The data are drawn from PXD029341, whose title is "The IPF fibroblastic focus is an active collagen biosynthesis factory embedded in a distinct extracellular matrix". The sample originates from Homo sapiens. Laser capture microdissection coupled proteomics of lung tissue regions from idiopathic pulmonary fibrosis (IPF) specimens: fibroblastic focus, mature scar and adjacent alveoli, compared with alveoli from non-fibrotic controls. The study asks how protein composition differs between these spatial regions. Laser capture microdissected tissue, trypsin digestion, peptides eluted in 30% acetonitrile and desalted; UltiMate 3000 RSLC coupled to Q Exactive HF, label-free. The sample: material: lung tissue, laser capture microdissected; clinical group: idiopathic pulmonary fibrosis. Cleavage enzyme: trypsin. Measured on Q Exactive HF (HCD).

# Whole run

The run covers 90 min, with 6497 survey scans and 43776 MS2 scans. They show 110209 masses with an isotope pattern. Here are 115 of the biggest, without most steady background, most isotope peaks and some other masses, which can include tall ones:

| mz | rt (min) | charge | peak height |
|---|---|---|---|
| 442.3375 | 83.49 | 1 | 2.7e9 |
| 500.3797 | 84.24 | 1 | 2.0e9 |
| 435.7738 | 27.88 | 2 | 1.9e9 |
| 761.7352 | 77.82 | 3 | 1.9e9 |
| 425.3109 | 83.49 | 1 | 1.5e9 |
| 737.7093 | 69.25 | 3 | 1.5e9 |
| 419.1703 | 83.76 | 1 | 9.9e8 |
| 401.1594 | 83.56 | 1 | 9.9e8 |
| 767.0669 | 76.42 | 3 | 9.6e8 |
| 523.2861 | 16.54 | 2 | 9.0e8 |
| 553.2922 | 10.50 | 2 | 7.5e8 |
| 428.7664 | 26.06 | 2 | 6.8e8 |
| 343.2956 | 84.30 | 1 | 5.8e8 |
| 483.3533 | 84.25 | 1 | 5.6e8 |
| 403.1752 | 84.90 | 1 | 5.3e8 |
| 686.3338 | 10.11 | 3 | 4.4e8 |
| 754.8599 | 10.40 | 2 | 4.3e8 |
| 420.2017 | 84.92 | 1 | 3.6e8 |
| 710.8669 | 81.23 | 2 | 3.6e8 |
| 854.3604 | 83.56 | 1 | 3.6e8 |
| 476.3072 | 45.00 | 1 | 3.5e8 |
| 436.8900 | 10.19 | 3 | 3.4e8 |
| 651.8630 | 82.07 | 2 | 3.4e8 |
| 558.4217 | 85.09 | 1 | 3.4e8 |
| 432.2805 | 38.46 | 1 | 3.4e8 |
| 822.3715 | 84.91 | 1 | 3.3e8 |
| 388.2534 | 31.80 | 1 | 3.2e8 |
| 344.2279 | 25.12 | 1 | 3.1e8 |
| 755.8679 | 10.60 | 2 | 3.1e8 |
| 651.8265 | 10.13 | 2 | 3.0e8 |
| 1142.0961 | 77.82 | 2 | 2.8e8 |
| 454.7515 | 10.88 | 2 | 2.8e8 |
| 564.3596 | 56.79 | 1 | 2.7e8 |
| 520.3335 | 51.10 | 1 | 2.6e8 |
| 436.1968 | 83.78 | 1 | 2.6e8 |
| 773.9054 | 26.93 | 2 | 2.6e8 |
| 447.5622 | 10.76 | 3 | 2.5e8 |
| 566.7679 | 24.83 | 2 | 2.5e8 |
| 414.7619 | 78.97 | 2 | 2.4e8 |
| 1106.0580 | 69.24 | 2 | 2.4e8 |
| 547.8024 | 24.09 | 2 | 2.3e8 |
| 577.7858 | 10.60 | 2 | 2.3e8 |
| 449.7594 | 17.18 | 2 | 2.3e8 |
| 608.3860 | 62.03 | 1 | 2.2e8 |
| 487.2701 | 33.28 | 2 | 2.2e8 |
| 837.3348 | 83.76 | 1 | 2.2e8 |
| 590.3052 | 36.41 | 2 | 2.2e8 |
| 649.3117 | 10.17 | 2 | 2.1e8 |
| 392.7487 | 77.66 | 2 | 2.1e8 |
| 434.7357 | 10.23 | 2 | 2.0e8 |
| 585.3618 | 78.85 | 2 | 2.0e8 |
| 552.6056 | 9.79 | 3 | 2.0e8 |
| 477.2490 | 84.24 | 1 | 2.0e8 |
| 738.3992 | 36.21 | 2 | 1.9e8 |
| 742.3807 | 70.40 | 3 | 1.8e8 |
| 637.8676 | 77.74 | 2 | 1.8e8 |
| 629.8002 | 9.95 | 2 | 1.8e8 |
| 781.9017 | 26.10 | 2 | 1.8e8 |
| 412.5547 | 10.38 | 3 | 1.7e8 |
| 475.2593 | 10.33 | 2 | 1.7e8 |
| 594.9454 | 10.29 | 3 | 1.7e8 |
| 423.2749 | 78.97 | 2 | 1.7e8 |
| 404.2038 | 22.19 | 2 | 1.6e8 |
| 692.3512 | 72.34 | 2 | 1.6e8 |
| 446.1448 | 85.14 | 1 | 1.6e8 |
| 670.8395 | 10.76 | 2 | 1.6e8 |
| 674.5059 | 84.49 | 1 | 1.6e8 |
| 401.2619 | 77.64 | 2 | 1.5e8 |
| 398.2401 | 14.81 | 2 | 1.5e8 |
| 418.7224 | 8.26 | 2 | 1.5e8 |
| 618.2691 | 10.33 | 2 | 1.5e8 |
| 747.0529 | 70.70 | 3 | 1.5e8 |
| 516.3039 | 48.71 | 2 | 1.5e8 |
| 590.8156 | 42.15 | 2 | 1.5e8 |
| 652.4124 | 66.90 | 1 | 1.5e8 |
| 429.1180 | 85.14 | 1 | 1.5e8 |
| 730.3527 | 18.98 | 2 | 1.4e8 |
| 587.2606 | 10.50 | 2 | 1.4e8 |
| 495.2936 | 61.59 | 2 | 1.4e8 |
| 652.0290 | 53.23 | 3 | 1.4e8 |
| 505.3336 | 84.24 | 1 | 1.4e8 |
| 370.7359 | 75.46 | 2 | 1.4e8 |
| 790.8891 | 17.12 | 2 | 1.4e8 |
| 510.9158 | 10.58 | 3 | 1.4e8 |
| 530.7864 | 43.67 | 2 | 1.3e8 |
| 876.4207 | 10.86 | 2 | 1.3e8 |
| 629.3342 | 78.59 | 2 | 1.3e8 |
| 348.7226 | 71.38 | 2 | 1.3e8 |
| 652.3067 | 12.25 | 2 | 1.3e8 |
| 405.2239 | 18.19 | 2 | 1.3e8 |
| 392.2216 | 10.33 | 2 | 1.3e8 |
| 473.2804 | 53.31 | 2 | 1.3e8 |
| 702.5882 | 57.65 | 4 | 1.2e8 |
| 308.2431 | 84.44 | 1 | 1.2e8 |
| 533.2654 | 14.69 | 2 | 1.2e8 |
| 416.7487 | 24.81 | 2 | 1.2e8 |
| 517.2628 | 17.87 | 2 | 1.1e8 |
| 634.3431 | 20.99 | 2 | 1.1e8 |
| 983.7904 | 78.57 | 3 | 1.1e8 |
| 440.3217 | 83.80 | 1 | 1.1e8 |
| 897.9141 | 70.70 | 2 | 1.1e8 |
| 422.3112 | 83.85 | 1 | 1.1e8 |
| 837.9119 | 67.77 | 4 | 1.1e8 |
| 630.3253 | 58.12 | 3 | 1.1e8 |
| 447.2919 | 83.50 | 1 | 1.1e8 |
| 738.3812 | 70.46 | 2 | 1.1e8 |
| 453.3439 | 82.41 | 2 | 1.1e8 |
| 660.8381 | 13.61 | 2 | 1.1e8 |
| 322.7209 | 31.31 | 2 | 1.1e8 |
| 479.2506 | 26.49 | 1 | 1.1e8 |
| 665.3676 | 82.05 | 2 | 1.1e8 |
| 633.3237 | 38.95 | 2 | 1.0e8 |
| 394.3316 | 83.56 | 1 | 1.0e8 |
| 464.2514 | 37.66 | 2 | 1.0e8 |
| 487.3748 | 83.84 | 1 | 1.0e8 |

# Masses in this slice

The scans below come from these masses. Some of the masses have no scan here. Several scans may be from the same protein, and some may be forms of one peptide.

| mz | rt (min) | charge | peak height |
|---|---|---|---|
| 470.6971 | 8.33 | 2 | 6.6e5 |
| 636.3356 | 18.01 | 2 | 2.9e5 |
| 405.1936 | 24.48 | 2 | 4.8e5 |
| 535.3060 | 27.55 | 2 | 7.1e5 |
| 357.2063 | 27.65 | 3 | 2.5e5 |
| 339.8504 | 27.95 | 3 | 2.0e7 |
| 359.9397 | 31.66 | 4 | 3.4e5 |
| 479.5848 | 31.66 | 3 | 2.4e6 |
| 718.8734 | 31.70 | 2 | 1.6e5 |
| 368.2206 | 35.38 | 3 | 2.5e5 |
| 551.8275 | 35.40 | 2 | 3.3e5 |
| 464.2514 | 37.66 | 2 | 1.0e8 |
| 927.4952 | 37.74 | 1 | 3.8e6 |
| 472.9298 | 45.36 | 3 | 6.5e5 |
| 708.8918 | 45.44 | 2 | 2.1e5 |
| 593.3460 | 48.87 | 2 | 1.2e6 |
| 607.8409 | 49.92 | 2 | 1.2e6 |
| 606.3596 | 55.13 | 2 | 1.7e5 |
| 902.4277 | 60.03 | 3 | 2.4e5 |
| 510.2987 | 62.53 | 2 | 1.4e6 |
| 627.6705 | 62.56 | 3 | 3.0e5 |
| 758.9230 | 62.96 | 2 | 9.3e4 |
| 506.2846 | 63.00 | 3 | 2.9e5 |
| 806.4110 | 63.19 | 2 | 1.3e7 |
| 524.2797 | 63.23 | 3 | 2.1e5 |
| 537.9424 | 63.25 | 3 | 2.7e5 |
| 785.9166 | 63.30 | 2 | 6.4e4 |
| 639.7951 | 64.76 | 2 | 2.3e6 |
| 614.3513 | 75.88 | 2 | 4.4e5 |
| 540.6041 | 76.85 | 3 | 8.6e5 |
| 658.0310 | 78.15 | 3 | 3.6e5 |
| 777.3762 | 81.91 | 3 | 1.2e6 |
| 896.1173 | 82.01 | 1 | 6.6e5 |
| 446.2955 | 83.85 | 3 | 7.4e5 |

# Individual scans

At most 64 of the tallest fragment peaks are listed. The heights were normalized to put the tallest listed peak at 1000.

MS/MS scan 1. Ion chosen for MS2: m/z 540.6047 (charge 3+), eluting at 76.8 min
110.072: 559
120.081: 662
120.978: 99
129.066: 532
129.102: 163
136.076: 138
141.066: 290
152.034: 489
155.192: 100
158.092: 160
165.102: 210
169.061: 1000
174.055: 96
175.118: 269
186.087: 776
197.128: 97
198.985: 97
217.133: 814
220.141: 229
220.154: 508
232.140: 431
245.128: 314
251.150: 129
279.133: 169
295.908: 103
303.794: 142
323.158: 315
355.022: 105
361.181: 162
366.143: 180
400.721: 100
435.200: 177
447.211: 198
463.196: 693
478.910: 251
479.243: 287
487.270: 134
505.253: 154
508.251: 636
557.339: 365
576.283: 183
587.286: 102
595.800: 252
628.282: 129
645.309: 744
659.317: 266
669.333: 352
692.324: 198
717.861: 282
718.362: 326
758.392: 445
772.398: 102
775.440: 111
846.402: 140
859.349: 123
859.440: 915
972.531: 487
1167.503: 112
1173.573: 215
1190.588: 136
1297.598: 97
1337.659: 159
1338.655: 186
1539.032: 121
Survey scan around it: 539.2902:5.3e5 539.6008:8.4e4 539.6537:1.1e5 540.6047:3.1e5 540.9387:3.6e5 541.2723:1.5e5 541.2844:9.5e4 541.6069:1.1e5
Potential peptides:
#1 GQPFW[Dioxidation]LTLHFEGR - 90%
Source protein: Protein-glutamine gamma-glutamyltransferase 2 (TGM2, P21980)
Annotated peaks:
175.118  y1
232.140  y2
361.181  y3
508.251  y4
645.309  y5
323.158  y5 2+
758.392  y6
859.440  y7
972.531  y8
1190.588  y9
595.800  y9 2+
1337.659  y10
669.333  y10 2+
717.861  y11 2+
478.910  y11 3+
186.087  b2
628.282  y5-NH3
1173.573  y9-NH3
587.286  y9-NH3 2+
169.061  b2-NH3
158.092  a2
217.133  int(PF-CO)
245.128  int(PF)
251.150  int(LH)
366.143  int(FW[Dioxidation])
463.196  int(PFW[Dioxidation])
576.283  int(PFW[Dioxidation]L)
110.072  imm(H)
120.081  imm(F)
479.243  y11 3+ isotope
718.362  y11 2+ isotope
1338.655  y10 isotope

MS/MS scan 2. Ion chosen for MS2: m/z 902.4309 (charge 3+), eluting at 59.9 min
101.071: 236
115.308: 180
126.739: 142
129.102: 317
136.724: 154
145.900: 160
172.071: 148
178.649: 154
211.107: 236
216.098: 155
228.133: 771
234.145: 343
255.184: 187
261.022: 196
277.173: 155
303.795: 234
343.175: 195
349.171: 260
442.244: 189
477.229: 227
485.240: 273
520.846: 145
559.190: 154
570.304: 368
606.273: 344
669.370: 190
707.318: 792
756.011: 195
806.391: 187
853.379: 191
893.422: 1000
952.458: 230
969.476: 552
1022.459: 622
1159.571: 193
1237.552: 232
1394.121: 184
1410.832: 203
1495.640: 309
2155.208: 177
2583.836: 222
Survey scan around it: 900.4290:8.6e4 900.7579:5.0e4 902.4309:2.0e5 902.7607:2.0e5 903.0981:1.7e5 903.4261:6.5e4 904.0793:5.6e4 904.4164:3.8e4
Potential peptides:
#1 VQWK[Formyl]VDNALQSGNSQESVTEQDSK - 90%
Source protein: Immunoglobulin kappa light chain (P0DOX7) (or a close relative)
Annotated peaks:
234.145  y2
349.171  y3
477.229  y4
606.273  y5
707.318  y6
806.391  y7
893.422  y8
1022.459  y9
1237.552  y11
1495.640  y14
228.133  b2
570.304  b4
669.370  b5
969.476  b8
485.240  b8 2+
129.102  y1-H2O
211.107  b2-NH3
952.458  b8-NH3
172.071  int(GN)
216.098  int(QS)
343.175  int(WK[Formyl])
442.244  int(WK[Formyl]V)
101.071  imm(Q)

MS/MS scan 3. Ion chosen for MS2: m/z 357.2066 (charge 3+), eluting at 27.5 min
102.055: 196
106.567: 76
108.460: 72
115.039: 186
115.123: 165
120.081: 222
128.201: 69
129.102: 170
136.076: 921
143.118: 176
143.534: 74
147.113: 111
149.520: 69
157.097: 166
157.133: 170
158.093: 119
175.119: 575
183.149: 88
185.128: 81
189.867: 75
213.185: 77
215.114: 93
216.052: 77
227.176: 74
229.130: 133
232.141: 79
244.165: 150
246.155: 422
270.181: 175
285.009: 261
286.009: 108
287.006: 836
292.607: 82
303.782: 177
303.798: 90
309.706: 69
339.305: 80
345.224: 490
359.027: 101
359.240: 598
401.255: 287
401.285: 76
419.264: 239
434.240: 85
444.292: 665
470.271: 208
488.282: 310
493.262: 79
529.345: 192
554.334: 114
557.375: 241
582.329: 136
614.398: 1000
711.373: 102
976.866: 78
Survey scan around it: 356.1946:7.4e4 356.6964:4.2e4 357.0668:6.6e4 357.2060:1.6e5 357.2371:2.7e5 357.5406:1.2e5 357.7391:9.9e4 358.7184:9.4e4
Potential peptides:
#1 K[Methyl]YLYEIAR - 85%
Source protein: Albumin (ALB, P02768)
Annotated peaks:
175.119  y1
246.155  y2
359.240  y3
488.282  y4
419.264  b3
582.329  b4
711.373  b5
158.093  y1-NH3
229.130  y2-NH3
470.271  y4-H2O
401.255  b3-H2O
115.123  a1
554.334  a4
102.055  imm(E)
136.076  imm(Y)

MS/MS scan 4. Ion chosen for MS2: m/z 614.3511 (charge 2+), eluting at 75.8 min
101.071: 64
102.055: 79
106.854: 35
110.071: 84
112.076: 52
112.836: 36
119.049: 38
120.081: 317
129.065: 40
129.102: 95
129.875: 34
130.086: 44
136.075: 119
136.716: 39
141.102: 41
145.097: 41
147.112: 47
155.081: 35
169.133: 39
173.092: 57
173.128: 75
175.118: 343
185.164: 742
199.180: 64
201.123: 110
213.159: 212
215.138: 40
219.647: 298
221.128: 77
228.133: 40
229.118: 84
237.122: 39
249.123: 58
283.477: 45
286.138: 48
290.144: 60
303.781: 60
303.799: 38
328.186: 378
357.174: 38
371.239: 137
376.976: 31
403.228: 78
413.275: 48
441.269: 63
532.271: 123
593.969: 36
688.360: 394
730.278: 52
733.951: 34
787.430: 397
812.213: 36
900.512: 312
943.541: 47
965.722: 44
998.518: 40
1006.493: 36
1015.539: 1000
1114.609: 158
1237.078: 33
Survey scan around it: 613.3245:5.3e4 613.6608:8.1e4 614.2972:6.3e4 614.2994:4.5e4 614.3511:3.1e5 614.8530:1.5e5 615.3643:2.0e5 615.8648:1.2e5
Potential peptides:
#1 IVDLVK[Formyl]ELDR - 90%
Source protein: Alpha-1-antitrypsin (SERPINA1, P01009)
Annotated peaks:
175.118  y1
290.144  y2
403.228  y3
532.271  y4
688.360  y5
787.430  y6
900.512  y7
1015.539  y8
1114.609  y9
213.159  b2
328.186  b3
441.269  b4
998.518  y8-NH3
185.164  a2
413.275  a4
201.123  int(DL-CO)
229.118  int(DL)
286.138  int(K[Formyl]E)
102.055  imm(E)

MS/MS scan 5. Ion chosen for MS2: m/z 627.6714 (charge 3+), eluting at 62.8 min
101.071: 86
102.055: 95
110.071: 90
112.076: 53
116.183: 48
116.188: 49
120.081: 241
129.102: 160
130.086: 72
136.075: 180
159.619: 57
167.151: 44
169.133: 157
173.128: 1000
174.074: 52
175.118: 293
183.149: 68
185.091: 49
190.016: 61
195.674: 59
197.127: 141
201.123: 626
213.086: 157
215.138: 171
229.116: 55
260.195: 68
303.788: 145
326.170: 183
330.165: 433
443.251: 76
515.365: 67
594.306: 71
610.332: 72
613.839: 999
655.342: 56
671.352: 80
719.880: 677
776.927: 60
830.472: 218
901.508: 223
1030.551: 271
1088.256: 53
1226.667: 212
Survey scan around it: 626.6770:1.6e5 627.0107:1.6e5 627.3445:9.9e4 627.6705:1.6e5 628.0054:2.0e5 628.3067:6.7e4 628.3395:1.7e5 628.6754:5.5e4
Potential peptides:
#1 TVEIPDPVEAGEEVK[Methyl]VR - 85%
Source protein: Protein-glutamine gamma-glutamyltransferase 2 (TGM2, P21980)
Annotated peaks:
175.118  y1
515.365  y4
830.472  y7
901.508  y8
1030.551  y9
1226.667  y11
613.839  y11 2+
671.352  y12 2+
719.880  y13 2+
201.123  b2
330.165  b3
443.251  b4
173.128  a2
169.133  int(PV-CO)
185.091  int(PD-CO)
197.127  int(PV)
213.086  int(PD)
229.116  int(VE)
326.170  int(IPD)
102.055  imm(E)

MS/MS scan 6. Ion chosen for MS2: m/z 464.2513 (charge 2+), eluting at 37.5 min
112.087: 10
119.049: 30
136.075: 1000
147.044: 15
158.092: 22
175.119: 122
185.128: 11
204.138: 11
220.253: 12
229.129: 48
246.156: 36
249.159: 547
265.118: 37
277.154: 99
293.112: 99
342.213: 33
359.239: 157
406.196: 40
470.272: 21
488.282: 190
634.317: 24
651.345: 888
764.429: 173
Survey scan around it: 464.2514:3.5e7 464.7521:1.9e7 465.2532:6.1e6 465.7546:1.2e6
Against scan 3, the neutral mass is about 142.11 Da lighter. Shared peaks include that scan's y1, y2, y3 and y4. Shifted by that mass: scan 3's b3 to 277.154 (b2 here).
Potential peptides:
#1 YLYEIAR - 99%
Source protein: Albumin (ALB, P02768)
Annotated peaks:
175.119  y1
246.156  y2
359.239  y3
488.282  y4
651.345  y5
764.429  y6
277.154  b2
158.092  y1-NH3
229.129  y2-NH3
342.213  y3-NH3
470.272  y4-H2O
634.317  y5-NH3
249.159  a2
185.128  int(IA)
265.118  int(YE-CO)
293.112  int(YE)
406.196  int(LYE)
112.087  imm(R-NH3)
136.075  imm(Y)

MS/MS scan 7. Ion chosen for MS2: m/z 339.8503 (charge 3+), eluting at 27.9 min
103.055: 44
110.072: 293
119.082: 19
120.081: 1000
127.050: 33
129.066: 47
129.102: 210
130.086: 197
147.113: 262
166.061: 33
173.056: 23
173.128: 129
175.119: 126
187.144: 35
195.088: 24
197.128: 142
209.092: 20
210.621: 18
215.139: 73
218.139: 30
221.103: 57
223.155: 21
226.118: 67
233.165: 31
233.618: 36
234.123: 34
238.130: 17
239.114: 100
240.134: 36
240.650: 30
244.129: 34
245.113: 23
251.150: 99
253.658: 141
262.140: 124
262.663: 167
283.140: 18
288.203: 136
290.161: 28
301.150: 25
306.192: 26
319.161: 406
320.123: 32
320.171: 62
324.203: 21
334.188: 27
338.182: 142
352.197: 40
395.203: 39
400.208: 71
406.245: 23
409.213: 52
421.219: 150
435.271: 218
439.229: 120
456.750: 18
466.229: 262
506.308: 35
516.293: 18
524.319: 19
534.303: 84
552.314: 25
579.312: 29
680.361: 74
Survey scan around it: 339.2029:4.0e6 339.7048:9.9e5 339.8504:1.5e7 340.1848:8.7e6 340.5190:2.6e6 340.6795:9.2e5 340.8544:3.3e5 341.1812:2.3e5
Potential peptides:
#1 SLHTLFGDK - 99%
Source protein: Albumin (ALB, P02768)
Annotated peaks:
147.113  y1
262.140  y2
319.161  y3
466.229  y4
233.618  y4 2+
579.312  y5
290.161  y5 2+
680.361  y6
409.213  y7 2+
338.182  b3
439.229  b4
552.314  b5
129.102  y1-H2O
130.086  y1-NH3
244.129  y2-H2O
245.113  y2-NH3
301.150  y3-H2O
400.208  y7-H2O 2+
456.750  y8-H2O 2+
320.171  b3-H2O
421.219  b4-H2O
534.303  b5-H2O
173.128  a2
524.319  a5
173.056  int(GD)
187.144  int(TL-CO)
197.128  int(TL-H2O)
215.139  int(TL)
221.103  int(HT-H2O)
223.155  int(LH-CO)
239.114  int(HT)
251.150  int(LH)
320.123  int(FGD)
334.188  int(LHT-H2O)
352.197  int(LHT)
110.072  imm(H)
120.081  imm(F)

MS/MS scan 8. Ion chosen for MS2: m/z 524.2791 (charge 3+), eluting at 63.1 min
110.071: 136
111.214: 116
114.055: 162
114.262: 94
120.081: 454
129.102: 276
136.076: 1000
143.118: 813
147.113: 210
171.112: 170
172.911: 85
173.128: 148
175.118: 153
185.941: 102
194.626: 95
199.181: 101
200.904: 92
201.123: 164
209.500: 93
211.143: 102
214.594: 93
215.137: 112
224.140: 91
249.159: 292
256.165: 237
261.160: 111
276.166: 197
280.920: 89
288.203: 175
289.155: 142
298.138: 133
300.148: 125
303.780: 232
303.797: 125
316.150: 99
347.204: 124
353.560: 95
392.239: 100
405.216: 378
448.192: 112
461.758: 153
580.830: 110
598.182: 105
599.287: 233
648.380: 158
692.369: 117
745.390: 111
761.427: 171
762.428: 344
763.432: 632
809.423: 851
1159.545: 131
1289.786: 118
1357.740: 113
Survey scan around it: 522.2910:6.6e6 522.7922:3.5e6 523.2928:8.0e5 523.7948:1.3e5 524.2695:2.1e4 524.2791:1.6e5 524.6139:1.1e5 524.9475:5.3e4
Potential peptides:
#1 GLYLSDIPLHDATR - 99%
Source protein: Guanylate cyclase soluble subunit beta-1 (GUCY1B1, Q02153)
Annotated peaks:
175.118  y1
276.166  y2
347.204  y3
599.287  y5
300.148  y5 2+
809.423  y7
405.216  y7 2+
461.758  y8 2+
171.112  b2
143.118  a2
298.138  int(LSD-H2O)
316.150  int(LSD)
110.071  imm(H)
136.076  imm(Y)

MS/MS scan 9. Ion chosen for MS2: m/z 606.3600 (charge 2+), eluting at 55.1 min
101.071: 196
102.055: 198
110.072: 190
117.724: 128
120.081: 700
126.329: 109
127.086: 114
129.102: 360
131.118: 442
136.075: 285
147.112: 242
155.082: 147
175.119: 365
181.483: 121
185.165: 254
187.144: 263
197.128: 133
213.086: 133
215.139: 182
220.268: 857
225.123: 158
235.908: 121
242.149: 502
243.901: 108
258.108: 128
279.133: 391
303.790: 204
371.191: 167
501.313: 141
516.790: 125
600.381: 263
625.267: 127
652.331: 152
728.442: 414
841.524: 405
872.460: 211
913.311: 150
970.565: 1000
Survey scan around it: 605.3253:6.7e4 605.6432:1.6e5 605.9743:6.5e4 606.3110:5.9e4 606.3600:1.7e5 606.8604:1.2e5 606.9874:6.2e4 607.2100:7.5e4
Potential peptides:
#1 LQELQVNLVR - 99%
Source protein: Histidine ammonia-lyase (HAL, P42357)
Annotated peaks:
175.119  y1
501.313  y4
600.381  y5
728.442  y6
841.524  y7
970.565  y8
242.149  b2
371.191  b3
225.123  b2-NH3
101.071  imm(Q)
102.055  imm(E)

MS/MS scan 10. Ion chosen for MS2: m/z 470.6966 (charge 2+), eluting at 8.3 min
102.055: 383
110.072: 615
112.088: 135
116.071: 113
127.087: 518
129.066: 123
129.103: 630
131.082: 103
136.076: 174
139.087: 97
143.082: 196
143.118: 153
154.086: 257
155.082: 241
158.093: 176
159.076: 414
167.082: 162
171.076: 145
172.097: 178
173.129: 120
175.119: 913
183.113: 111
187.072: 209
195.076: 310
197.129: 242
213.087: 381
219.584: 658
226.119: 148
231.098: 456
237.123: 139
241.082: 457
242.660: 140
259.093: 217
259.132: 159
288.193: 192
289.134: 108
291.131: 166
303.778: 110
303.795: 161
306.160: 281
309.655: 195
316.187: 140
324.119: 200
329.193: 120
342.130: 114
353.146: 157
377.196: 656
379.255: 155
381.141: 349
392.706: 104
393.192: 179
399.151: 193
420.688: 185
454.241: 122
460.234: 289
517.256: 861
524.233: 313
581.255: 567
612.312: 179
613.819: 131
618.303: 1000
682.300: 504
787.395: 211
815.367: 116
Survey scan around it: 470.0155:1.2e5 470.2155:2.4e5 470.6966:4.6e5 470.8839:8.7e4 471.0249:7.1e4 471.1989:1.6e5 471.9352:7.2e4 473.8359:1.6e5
Potential peptides:
#1 EETGM[Oxidation]AMR - 98%
Source protein: Protein-glutamine gamma-glutamyltransferase 2 (TGM2, P21980)
Annotated peaks:
175.119  y1
306.160  y2
377.196  y3
524.233  y4
581.255  y5
291.131  y5 2+
682.300  y6
259.093  b2
158.093  y1-NH3
289.134  y2-NH3
460.234  y4-CH4SO
517.256  y5-CH4SO
259.132  y5-CH4SO 2+
618.303  y6-CH4SO
241.082  b2-H2O
342.130  b3-H2O
399.151  b4-H2O
102.055  a1
231.098  a2
112.088  imm(R-NH3)

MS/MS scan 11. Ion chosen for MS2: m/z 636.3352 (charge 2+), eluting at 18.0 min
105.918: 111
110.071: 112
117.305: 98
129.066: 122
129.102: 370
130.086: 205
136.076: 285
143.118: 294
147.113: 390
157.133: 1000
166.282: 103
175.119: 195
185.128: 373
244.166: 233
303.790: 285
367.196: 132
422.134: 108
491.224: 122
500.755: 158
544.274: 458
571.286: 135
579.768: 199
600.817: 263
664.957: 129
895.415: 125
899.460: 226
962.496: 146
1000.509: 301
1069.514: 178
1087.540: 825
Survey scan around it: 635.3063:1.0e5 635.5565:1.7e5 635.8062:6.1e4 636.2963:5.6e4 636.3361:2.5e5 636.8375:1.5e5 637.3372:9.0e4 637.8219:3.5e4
Potential peptides:
#1 ALSTGEK[Methyl]GFGYK - 75%
#2 ALSTGE[Methyl]KGFGYK - 15%
Positional isomers that this scan does not fully resolve.
Source protein: Peptidyl-prolyl cis-trans isomerase A (PPIA, P62937)
Annotated peaks for the leading candidate:
147.113  y1
367.196  y3
571.286  y5
899.460  y8
1000.509  y9
500.755  y9 2+
1087.540  y10
544.274  y10 2+
600.817  y11 2+
185.128  b2
962.496  b10
129.102  y1-H2O
130.086  y1-NH3
157.133  a2
244.166  a3
136.076  imm(Y)

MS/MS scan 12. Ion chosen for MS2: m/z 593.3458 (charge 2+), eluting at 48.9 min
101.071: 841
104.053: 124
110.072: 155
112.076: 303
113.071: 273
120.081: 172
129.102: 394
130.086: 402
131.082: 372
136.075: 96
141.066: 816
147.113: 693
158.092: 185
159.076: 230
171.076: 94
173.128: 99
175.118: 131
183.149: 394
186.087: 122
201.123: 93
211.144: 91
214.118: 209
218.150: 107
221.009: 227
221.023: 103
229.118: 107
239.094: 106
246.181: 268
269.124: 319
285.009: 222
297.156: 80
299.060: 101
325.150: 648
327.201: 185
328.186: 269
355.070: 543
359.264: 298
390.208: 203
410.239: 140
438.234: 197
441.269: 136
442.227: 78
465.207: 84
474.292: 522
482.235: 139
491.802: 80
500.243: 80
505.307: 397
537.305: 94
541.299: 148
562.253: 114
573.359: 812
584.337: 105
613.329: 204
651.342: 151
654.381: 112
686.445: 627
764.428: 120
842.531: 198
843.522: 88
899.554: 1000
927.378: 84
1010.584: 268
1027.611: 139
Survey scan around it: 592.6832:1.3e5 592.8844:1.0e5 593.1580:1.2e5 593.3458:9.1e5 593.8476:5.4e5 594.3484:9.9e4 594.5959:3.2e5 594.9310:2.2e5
Potential peptides:
#1 GTQGK[Formyl]IVDLVK - 90%
Source protein: Alpha-1-antitrypsin (SERPINA1, P01009)
Annotated peaks:
147.113  y1
246.181  y2
359.264  y3
474.292  y4
573.359  y5
686.445  y6
842.531  y7
899.554  y8
1027.611  y9
159.076  b2
500.243  b5
613.329  b6
129.102  y1-H2O
130.086  y1-NH3
1010.584  y9-NH3
505.307  y9-H2O 2+
141.066  b2-H2O
269.124  b3-H2O
482.235  b5-H2O
131.082  a2
584.337  p-H2O 2+
158.092  int(QG-CO)
186.087  int(QG)
201.123  int(DL-CO)
214.118  int(GK[Formyl])
229.118  int(DL)
327.201  int(GK[Formyl]I)
328.186  int(IVD)
441.269  int(IVDL)
101.071  imm(Q)

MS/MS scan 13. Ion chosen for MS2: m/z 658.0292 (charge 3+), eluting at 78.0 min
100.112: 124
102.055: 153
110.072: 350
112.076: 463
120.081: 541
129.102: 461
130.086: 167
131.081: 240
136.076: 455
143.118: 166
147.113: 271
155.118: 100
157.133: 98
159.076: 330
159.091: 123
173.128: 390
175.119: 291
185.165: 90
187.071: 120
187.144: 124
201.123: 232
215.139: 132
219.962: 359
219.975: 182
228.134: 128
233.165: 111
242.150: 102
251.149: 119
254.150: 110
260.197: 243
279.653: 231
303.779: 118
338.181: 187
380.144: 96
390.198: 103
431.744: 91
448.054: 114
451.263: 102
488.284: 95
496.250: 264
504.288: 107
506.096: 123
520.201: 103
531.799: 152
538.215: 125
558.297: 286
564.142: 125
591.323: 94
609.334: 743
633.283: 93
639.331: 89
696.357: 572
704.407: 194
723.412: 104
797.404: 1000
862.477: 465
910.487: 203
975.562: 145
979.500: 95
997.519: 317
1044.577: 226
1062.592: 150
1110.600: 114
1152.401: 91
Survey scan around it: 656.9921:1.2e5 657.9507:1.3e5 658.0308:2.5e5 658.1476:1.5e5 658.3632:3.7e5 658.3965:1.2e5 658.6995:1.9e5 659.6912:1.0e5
Potential peptides:
#1 SASLHLPK[Formyl]LSITGTYDLK - 90%
Source protein: Alpha-1-antitrypsin (SERPINA1, P01009)
Annotated peaks:
147.113  y1
260.197  y2
639.331  y5
696.357  y6
797.404  y7
910.487  y8
997.519  y9
1110.600  y10
159.076  b2
496.250  b5
609.334  b6
862.477  b8
431.744  b8 2+
975.562  b9
488.284  b9 2+
1062.592  b10
531.799  b10 2+
129.102  y1-H2O
130.086  y1-NH3
390.198  y7-H2O 2+
979.500  y9-H2O
591.323  b6-H2O
1044.577  b10-H2O
131.081  a2
173.128  int(SL-CO)
187.144  int(IT-CO)
201.123  int(SL)
215.139  int(IT)
251.149  int(LH)
254.150  int(PK[Formyl])
338.181  int(SLH)
380.144  int(TYD)
451.263  int(SLHL)
110.072  imm(H)
136.076  imm(Y)

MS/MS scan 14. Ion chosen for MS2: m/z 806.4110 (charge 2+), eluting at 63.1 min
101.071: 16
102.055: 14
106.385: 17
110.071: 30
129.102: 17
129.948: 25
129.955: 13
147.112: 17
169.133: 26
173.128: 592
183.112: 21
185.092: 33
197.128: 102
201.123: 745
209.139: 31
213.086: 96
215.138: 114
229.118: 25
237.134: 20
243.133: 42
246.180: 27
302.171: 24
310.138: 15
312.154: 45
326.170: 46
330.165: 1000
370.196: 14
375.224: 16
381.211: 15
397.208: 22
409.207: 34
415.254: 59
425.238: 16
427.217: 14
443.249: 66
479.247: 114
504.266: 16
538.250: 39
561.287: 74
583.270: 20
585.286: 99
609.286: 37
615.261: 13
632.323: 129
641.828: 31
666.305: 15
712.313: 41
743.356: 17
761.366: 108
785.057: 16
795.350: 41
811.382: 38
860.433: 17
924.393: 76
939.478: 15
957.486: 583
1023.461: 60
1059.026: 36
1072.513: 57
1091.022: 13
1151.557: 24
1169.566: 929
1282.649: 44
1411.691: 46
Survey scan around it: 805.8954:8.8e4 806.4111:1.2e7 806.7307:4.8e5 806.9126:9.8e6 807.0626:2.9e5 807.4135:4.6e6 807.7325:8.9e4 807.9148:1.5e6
Against scan 5, the neutral mass is about 269.18 Da lighter. Shared peaks include that scan's b2, b3 and b4. Moved by the same mass: scan 5's y4 to 246.180 (y2 here), y7 to 561.287 (y5 here), y8 to 632.323 (y6 here), y9 to 761.366 (y7 here), y11 to 957.486 (y9 here).
Potential peptides:
#1 TVEIPDPVEAGEEVK - 99%
Source protein: Protein-glutamine gamma-glutamyltransferase 2 (TGM2, P21980)
Annotated peaks:
147.112  y1
246.180  y2
375.224  y3
504.266  y4
561.287  y5
632.323  y6
761.366  y7
860.433  y8
957.486  y9
479.247  y9 2+
1072.513  y10
1169.566  y11
585.286  y11 2+
1282.649  y12
641.828  y12 2+
1411.691  y13
201.123  b2
330.165  b3
443.249  b4
129.102  y1-H2O
743.356  y7-H2O
939.478  y9-H2O
1151.557  y11-H2O
183.112  b2-H2O
312.154  b3-H2O
425.238  b4-H2O
173.128  a2
302.171  a3
415.254  a4
169.133  int(PV-CO)
185.092  int(PD-CO)
197.128  int(PV)
213.086  int(PD)
215.138  int(EI-CO)
229.118  int(VE)
243.133  int(EI)
310.138  int(PDP)
326.170  int(IPD)
397.208  int(PVEA)
409.207  int(PDPV)
538.250  int(PDPVE)
583.270  int(PVEAGE)
609.286  int(PDPVEA)
102.055  imm(E)

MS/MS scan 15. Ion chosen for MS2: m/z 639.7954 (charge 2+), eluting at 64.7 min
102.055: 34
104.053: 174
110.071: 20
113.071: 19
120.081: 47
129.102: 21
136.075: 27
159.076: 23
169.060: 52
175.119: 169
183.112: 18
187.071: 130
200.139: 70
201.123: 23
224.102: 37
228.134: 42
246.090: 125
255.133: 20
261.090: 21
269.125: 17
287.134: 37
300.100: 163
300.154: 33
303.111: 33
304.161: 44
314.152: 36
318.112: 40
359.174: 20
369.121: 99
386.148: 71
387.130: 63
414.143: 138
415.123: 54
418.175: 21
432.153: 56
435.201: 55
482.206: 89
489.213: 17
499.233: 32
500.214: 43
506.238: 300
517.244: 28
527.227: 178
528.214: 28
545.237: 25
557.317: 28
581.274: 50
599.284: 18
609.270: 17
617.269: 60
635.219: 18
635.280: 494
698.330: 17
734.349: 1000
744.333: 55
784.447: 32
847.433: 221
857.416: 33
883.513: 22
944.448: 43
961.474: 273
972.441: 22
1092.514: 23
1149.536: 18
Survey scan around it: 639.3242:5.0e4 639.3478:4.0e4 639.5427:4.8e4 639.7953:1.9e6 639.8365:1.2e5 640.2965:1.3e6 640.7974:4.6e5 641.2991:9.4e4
Potential peptides:
#1 EGMNIVEAMER - 99%
Source protein: Peptidyl-prolyl cis-trans isomerase A (PPIA, P62937)
Annotated peaks:
175.119  y1
304.161  y2
435.201  y3
506.238  y4
635.280  y5
734.349  y6
847.433  y7
961.474  y8
1092.514  y9
1149.536  y10
187.071  b2
318.112  b3
432.153  b4
545.237  b5
287.134  y2-NH3
418.175  y3-NH3
489.213  y4-NH3
617.269  y5-H2O
944.448  y8-NH3
169.060  b2-H2O
300.100  b3-H2O
414.143  b4-H2O
415.123  b4-NH3
527.227  b5-H2O
528.214  b5-NH3
102.055  a1
159.076  a2
517.244  a5
200.139  int(NI-CO)
228.134  int(NI)
246.090  int(MN)
261.090  int(ME)
300.154  int(VEA)
303.111  int(GMN)
359.174  int(MNI)
104.053  imm(M)

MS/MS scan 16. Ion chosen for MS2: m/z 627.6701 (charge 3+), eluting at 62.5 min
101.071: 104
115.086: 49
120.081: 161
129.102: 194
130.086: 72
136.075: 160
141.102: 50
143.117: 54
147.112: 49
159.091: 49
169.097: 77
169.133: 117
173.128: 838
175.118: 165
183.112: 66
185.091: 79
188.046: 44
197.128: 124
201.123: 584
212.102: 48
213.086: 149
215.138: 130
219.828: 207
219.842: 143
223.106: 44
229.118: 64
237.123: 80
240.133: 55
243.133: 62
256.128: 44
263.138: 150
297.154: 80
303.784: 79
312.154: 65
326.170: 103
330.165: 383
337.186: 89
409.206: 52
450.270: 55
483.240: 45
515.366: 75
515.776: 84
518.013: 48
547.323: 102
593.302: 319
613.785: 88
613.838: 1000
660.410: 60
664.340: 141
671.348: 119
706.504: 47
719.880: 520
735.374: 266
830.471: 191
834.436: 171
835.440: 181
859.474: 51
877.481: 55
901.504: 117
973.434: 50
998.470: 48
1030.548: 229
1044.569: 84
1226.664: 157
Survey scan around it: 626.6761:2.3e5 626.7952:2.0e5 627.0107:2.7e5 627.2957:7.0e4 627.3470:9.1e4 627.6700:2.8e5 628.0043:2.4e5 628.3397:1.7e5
The same precursor as scan 5 and at about the same time. Shared peaks include scan 5's y4, y7, y8, y9, y11, y11 2+, y12 2+ and y13 2+.
Potential peptides:
#1 TVEIPDPVEAGEEVK[Methyl]VR - 85%
Source protein: Protein-glutamine gamma-glutamyltransferase 2 (TGM2, P21980)
Annotated peaks:
175.118  y1
515.366  y4
830.471  y7
901.504  y8
1030.548  y9
515.776  y9 2+
1226.664  y11
613.838  y11 2+
671.348  y12 2+
719.880  y13 2+
201.123  b2
330.165  b3
183.112  b2-H2O
312.154  b3-H2O
173.128  a2
169.133  int(PV-CO)
185.091  int(PD-CO)
197.128  int(PV)
213.086  int(PD)
215.138  int(EI-CO)
229.118  int(VE)
243.133  int(EI)
326.170  int(IPD)
409.206  int(PDPV)

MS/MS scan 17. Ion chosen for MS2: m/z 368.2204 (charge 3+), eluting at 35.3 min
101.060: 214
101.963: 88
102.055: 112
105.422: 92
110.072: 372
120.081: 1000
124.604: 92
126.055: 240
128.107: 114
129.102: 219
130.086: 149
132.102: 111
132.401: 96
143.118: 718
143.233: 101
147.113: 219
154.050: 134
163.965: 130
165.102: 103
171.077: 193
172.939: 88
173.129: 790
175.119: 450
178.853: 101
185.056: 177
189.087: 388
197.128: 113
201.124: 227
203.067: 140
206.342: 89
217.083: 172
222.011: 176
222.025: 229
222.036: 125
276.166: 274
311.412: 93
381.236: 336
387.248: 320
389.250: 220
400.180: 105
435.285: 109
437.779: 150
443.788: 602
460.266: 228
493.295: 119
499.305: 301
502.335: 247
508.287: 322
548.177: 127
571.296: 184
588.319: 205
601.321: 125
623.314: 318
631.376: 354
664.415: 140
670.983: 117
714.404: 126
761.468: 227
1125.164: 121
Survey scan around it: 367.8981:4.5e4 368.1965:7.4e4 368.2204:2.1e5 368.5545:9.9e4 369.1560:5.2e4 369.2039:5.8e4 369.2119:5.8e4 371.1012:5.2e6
Potential peptides:
#1 SIELGTLTIR - 95%
Source protein: Intraflagellar transport protein 122 homolog (IFT122, Q9HBG6)
Annotated peaks:
175.119  y1
389.250  y3
502.335  y4
387.248  y7 2+
201.124  b2
601.321  b6
714.404  b7
499.305  y9-H2O 2+
173.129  a2
102.055  imm(E)

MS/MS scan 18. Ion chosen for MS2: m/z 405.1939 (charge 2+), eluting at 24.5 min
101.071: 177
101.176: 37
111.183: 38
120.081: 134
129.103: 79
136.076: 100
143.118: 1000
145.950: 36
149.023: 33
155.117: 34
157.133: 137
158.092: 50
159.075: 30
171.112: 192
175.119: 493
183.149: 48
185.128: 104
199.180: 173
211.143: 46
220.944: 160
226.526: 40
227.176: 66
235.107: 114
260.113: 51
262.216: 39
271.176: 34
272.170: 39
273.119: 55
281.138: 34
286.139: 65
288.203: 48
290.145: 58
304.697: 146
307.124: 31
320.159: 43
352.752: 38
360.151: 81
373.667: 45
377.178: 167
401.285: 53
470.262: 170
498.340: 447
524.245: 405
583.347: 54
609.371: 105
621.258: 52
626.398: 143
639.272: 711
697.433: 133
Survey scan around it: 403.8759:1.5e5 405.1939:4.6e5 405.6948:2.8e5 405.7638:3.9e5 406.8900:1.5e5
Potential peptides:
#1 GLDFSDR - 99%
Source protein: Dynactin subunit 2 (DCTN2, Q13561)
Annotated peaks:
175.119  y1
290.145  y2
377.178  y3
524.245  y4
639.272  y5
171.112  b2
286.139  b3
158.092  y1-NH3
273.119  y2-NH3
360.151  y3-NH3
621.258  y5-H2O
143.118  a2
235.107  int(FS)
120.081  imm(F)

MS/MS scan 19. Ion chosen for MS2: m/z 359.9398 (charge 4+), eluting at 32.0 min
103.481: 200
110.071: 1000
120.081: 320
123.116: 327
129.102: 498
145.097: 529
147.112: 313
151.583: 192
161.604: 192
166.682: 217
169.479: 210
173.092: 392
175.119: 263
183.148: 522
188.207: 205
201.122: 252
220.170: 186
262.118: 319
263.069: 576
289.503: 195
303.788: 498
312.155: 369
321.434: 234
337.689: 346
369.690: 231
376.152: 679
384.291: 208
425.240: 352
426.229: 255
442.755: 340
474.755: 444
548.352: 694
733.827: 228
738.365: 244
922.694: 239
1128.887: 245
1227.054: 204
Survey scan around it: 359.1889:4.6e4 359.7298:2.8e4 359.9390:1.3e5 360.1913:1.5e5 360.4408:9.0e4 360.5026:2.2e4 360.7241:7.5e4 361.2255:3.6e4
Potential peptides:
#1 M[Oxidation]DLLPLHM[Oxidation]GLHK - 99%
Source protein: Protein-glutamine gamma-glutamyltransferase 2 (TGM2, P21980)
Annotated peaks:
147.112  y1
738.365  y6
369.690  y6 2+
426.229  y7 2+
474.755  y8 2+
263.069  b2
376.152  b3
129.102  y1-H2O
337.689  y6-CH4SO 2+
442.755  y8-CH4SO 2+
312.155  b3-CH4SO
425.240  b4-CH4SO
110.071  imm(H)

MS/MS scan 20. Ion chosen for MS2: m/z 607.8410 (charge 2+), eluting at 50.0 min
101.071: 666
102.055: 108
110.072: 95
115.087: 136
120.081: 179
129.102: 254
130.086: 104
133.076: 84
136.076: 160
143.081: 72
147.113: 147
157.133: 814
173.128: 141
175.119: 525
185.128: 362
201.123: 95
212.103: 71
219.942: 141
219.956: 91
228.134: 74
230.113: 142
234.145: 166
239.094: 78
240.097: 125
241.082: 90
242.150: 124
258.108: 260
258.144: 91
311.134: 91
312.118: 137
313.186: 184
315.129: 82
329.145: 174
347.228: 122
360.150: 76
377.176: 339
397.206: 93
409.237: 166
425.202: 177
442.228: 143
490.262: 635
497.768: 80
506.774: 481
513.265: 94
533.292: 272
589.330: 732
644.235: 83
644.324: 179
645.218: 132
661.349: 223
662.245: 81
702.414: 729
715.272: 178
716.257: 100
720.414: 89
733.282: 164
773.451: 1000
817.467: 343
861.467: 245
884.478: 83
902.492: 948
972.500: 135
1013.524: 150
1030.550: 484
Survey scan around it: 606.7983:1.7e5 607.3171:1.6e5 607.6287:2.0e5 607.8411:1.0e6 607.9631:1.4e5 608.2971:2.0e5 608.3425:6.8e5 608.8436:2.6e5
Potential peptides:
#1 ALQEALVLSDR - 99%
Source protein: Thymidine phosphorylase (TYMP, P19971)
Annotated peaks:
175.119  y1
377.176  y3
490.262  y4
589.330  y5
702.414  y6
773.451  y7
902.492  y8
1030.550  y9
185.128  b2
313.186  b3
442.228  b4
513.265  b5
360.150  y3-NH3
884.478  y8-H2O
1013.524  y9-NH3
506.774  y9-H2O 2+
425.202  b4-NH3
157.133  a2
173.128  int(LS-CO)
201.123  int(LS)
230.113  int(QE-CO)
240.097  int(QE-H2O)
242.150  int(LQ)
258.108  int(QE)
311.134  int(QEA-H2O)
329.145  int(QEA)
101.071  imm(Q)
102.055  imm(E)

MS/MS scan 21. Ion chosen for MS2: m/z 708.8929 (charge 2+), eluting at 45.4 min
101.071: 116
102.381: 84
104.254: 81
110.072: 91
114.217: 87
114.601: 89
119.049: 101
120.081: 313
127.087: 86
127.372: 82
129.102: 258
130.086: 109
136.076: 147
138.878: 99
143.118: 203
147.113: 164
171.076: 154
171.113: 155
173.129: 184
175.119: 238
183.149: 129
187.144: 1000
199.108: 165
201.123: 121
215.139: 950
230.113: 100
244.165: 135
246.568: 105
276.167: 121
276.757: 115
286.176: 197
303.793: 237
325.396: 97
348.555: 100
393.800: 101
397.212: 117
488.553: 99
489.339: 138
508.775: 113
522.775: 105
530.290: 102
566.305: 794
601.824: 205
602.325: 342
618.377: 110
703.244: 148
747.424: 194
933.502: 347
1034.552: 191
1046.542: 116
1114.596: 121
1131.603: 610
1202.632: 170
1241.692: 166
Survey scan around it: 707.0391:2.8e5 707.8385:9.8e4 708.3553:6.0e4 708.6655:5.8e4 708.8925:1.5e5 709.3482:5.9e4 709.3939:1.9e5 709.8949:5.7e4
Potential peptides:
#1 TLAPTWEELSK[Methyl]K - 85%
Source protein: Thioredoxin domain-containing protein 5 (TXNDC5, Q8NBS9)
Annotated peaks:
147.113  y1
489.339  y4
618.377  y5
747.424  y6
933.502  y7
1034.552  y8
1131.603  y9
566.305  y9 2+
1202.632  y10
601.824  y10 2+
215.139  b2
286.176  b3
129.102  y1-H2O
130.086  y1-NH3
508.775  y8-H2O 2+
187.144  a2
171.113  int(PT-CO)
173.129  int(LS-CO)
199.108  int(PT)
201.123  int(LS)

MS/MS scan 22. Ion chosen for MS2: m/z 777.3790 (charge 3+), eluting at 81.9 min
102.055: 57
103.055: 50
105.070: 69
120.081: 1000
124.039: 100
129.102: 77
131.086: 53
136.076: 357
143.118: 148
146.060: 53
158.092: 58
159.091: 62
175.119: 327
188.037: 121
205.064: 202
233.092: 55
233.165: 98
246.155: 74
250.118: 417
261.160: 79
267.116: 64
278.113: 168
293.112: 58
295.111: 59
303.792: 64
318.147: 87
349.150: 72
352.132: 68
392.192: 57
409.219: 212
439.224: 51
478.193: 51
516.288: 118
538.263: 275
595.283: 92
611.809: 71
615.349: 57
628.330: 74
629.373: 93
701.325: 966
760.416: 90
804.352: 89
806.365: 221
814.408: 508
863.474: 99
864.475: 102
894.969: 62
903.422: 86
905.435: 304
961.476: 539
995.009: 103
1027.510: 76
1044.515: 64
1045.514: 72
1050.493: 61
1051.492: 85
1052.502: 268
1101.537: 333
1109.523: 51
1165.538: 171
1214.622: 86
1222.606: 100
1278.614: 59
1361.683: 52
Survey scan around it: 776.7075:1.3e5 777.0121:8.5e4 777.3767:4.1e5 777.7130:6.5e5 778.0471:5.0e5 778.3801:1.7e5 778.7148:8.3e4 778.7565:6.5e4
Potential peptides:
#1 NYAEAK[Methyl]DVFLGM[Oxidation]FLYEYAR - 75%
#2 NYAEAKD[Methyl]VFLGM[Oxidation]FLYEYAR - 10%
Positional isomers that this scan does not fully resolve.
Source protein: Albumin (ALB, P02768)
Annotated peaks for the leading candidate:
175.119  y1
246.155  y2
409.219  y3
538.263  y4
701.325  y5
814.408  y6
961.476  y7
1165.538  y9
1278.614  y10
278.113  b2
349.150  b3
478.193  b4
806.365  b7
905.435  b8
1052.502  b9
1222.606  b11
611.809  b11 2+
158.092  y1-NH3
392.192  y3-NH3
1044.515  y8-CH4SO
1101.537  y9-CH4SO
1214.622  y10-CH4SO
1361.683  y11-CH4SO
250.118  a2
205.064  int(GM[Oxidation])
233.165  int(FL-CO)
261.160  int(FL)
267.116  int(M[Oxidation]F-CO)
293.112  int(YE)
295.111  int(M[Oxidation]F)
318.147  int(LGM[Oxidation])
352.132  int(GM[Oxidation]F)
102.055  imm(E)
120.081  imm(F)
136.076  imm(Y)
1045.514  y8-CH4SO isotope

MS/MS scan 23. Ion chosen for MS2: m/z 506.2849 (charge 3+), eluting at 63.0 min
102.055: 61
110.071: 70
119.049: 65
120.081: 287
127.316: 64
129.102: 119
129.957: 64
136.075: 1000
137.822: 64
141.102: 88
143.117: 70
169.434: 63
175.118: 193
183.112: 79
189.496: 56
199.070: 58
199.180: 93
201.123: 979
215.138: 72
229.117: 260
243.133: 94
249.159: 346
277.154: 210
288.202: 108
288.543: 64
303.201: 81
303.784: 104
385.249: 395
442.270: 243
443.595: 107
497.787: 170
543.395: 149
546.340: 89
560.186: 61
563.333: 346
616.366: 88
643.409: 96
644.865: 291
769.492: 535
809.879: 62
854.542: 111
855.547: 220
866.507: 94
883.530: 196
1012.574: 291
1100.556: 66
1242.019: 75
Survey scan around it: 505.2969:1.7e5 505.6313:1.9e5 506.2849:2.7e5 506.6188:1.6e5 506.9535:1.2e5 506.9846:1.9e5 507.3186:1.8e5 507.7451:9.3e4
Potential peptides:
#1 DLYLENPEIK[Methyl]IR - 85%
Source protein: Protein-glutamine gamma-glutamyltransferase 2 (TGM2, P21980)
Annotated peaks:
175.118  y1
288.202  y2
543.395  y4
769.492  y6
385.249  y6 2+
883.530  y7
442.270  y7 2+
1012.574  y8
563.333  y9 2+
644.865  y10 2+
229.117  b2
866.507  y7-NH3
497.787  y8-H2O 2+
201.123  a2
215.138  int(LE-CO)
243.133  int(LE)
249.159  int(LY-CO)
277.154  int(LY)
102.055  imm(E)
136.075  imm(Y)

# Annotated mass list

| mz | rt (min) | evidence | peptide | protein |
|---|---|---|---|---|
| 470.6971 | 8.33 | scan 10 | EETGM[Oxidation]AMR | TGM2 |
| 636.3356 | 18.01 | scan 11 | ALSTGEK[Methyl]GFGYK (site uncertain) | PPIA |
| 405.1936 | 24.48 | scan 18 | GLDFSDR | DCTN2 |
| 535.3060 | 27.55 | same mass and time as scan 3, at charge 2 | K[Methyl]YLYEIAR | ALB |
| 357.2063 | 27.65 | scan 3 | K[Methyl]YLYEIAR | ALB |
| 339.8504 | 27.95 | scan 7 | SLHTLFGDK | ALB |
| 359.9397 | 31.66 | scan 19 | M[Oxidation]DLLPLHM[Oxidation]GLHK | TGM2 |
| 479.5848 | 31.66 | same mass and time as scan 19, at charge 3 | M[Oxidation]DLLPLHM[Oxidation]GLHK | TGM2 |
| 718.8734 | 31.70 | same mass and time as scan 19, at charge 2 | M[Oxidation]DLLPLHM[Oxidation]GLHK | TGM2 |
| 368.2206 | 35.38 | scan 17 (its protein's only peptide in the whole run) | SIELGTLTIR | IFT122 (rests on one peptide) |
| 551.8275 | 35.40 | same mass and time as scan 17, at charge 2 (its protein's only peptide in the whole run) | SIELGTLTIR | IFT122 (rests on one peptide) |
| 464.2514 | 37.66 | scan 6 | YLYEIAR | ALB |
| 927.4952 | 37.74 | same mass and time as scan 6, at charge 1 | YLYEIAR | ALB |
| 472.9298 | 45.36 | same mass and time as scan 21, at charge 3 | TLAPTWEELSK[Methyl]K | TXNDC5 |
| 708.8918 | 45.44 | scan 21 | TLAPTWEELSK[Methyl]K | TXNDC5 |
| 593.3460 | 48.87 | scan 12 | GTQGK[Formyl]IVDLVK | SERPINA1 |
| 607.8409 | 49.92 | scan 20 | ALQEALVLSDR | TYMP |
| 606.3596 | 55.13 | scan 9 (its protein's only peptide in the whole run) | LQELQVNLVR | HAL (rests on one peptide) |
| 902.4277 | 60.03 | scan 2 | VQWK[Formyl]VDNALQSGNSQESVTEQDSK | Immunoglobulin kappa light chain (P0DOX7) (or a close relative) |
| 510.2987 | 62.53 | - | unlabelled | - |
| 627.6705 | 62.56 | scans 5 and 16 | TVEIPDPVEAGEEVK[Methyl]VR | TGM2 |
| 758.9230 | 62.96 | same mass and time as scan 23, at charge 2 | DLYLENPEIK[Methyl]IR | TGM2 |
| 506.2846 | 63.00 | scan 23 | DLYLENPEIK[Methyl]IR | TGM2 |
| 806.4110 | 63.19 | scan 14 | TVEIPDPVEAGEEVK | TGM2 |
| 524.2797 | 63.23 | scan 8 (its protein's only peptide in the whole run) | GLYLSDIPLHDATR | GUCY1B1 (rests on one peptide) |
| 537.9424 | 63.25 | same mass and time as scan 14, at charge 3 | TVEIPDPVEAGEEVK | TGM2 |
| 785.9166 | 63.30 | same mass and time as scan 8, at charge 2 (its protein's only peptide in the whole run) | GLYLSDIPLHDATR | GUCY1B1 (rests on one peptide) |
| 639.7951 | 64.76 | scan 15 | EGMNIVEAMER | PPIA |
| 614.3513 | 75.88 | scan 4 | IVDLVK[Formyl]ELDR | SERPINA1 |
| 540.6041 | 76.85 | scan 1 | GQPFW[Dioxidation]LTLHFEGR | TGM2 |
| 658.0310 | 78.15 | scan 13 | SASLHLPK[Formyl]LSITGTYDLK | SERPINA1 |
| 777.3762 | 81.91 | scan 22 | NYAEAK[Methyl]DVFLGM[Oxidation]FLYEYAR (site uncertain) | ALB |
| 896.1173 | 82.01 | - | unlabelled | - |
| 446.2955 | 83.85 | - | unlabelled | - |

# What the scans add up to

- Scans 1, 5, 10, 14, 16, 19 and 23: 6 peptides of Protein-glutamine gamma-glutamyltransferase 2 (TGM2, P21980). These scans cover residues 36-48, 469-476, 581-592 and 635-663 of its 687 residues.
- Scans 3, 6, 7 and 22: 4 peptides of Albumin (ALB, P02768). These scans cover residues 89-97, 161-168 and 342-360 of its 609 residues.
- Scans 4, 12 and 13: 3 peptides of Alpha-1-antitrypsin (SERPINA1, P01009). These scans cover residues 188-202 and 307-324 of its 418 residues.
- Scans 11 and 15: 2 peptides of Peptidyl-prolyl cis-trans isomerase A (PPIA, P62937). These scans cover residues 38-49 and 134-144 of its 165 residues.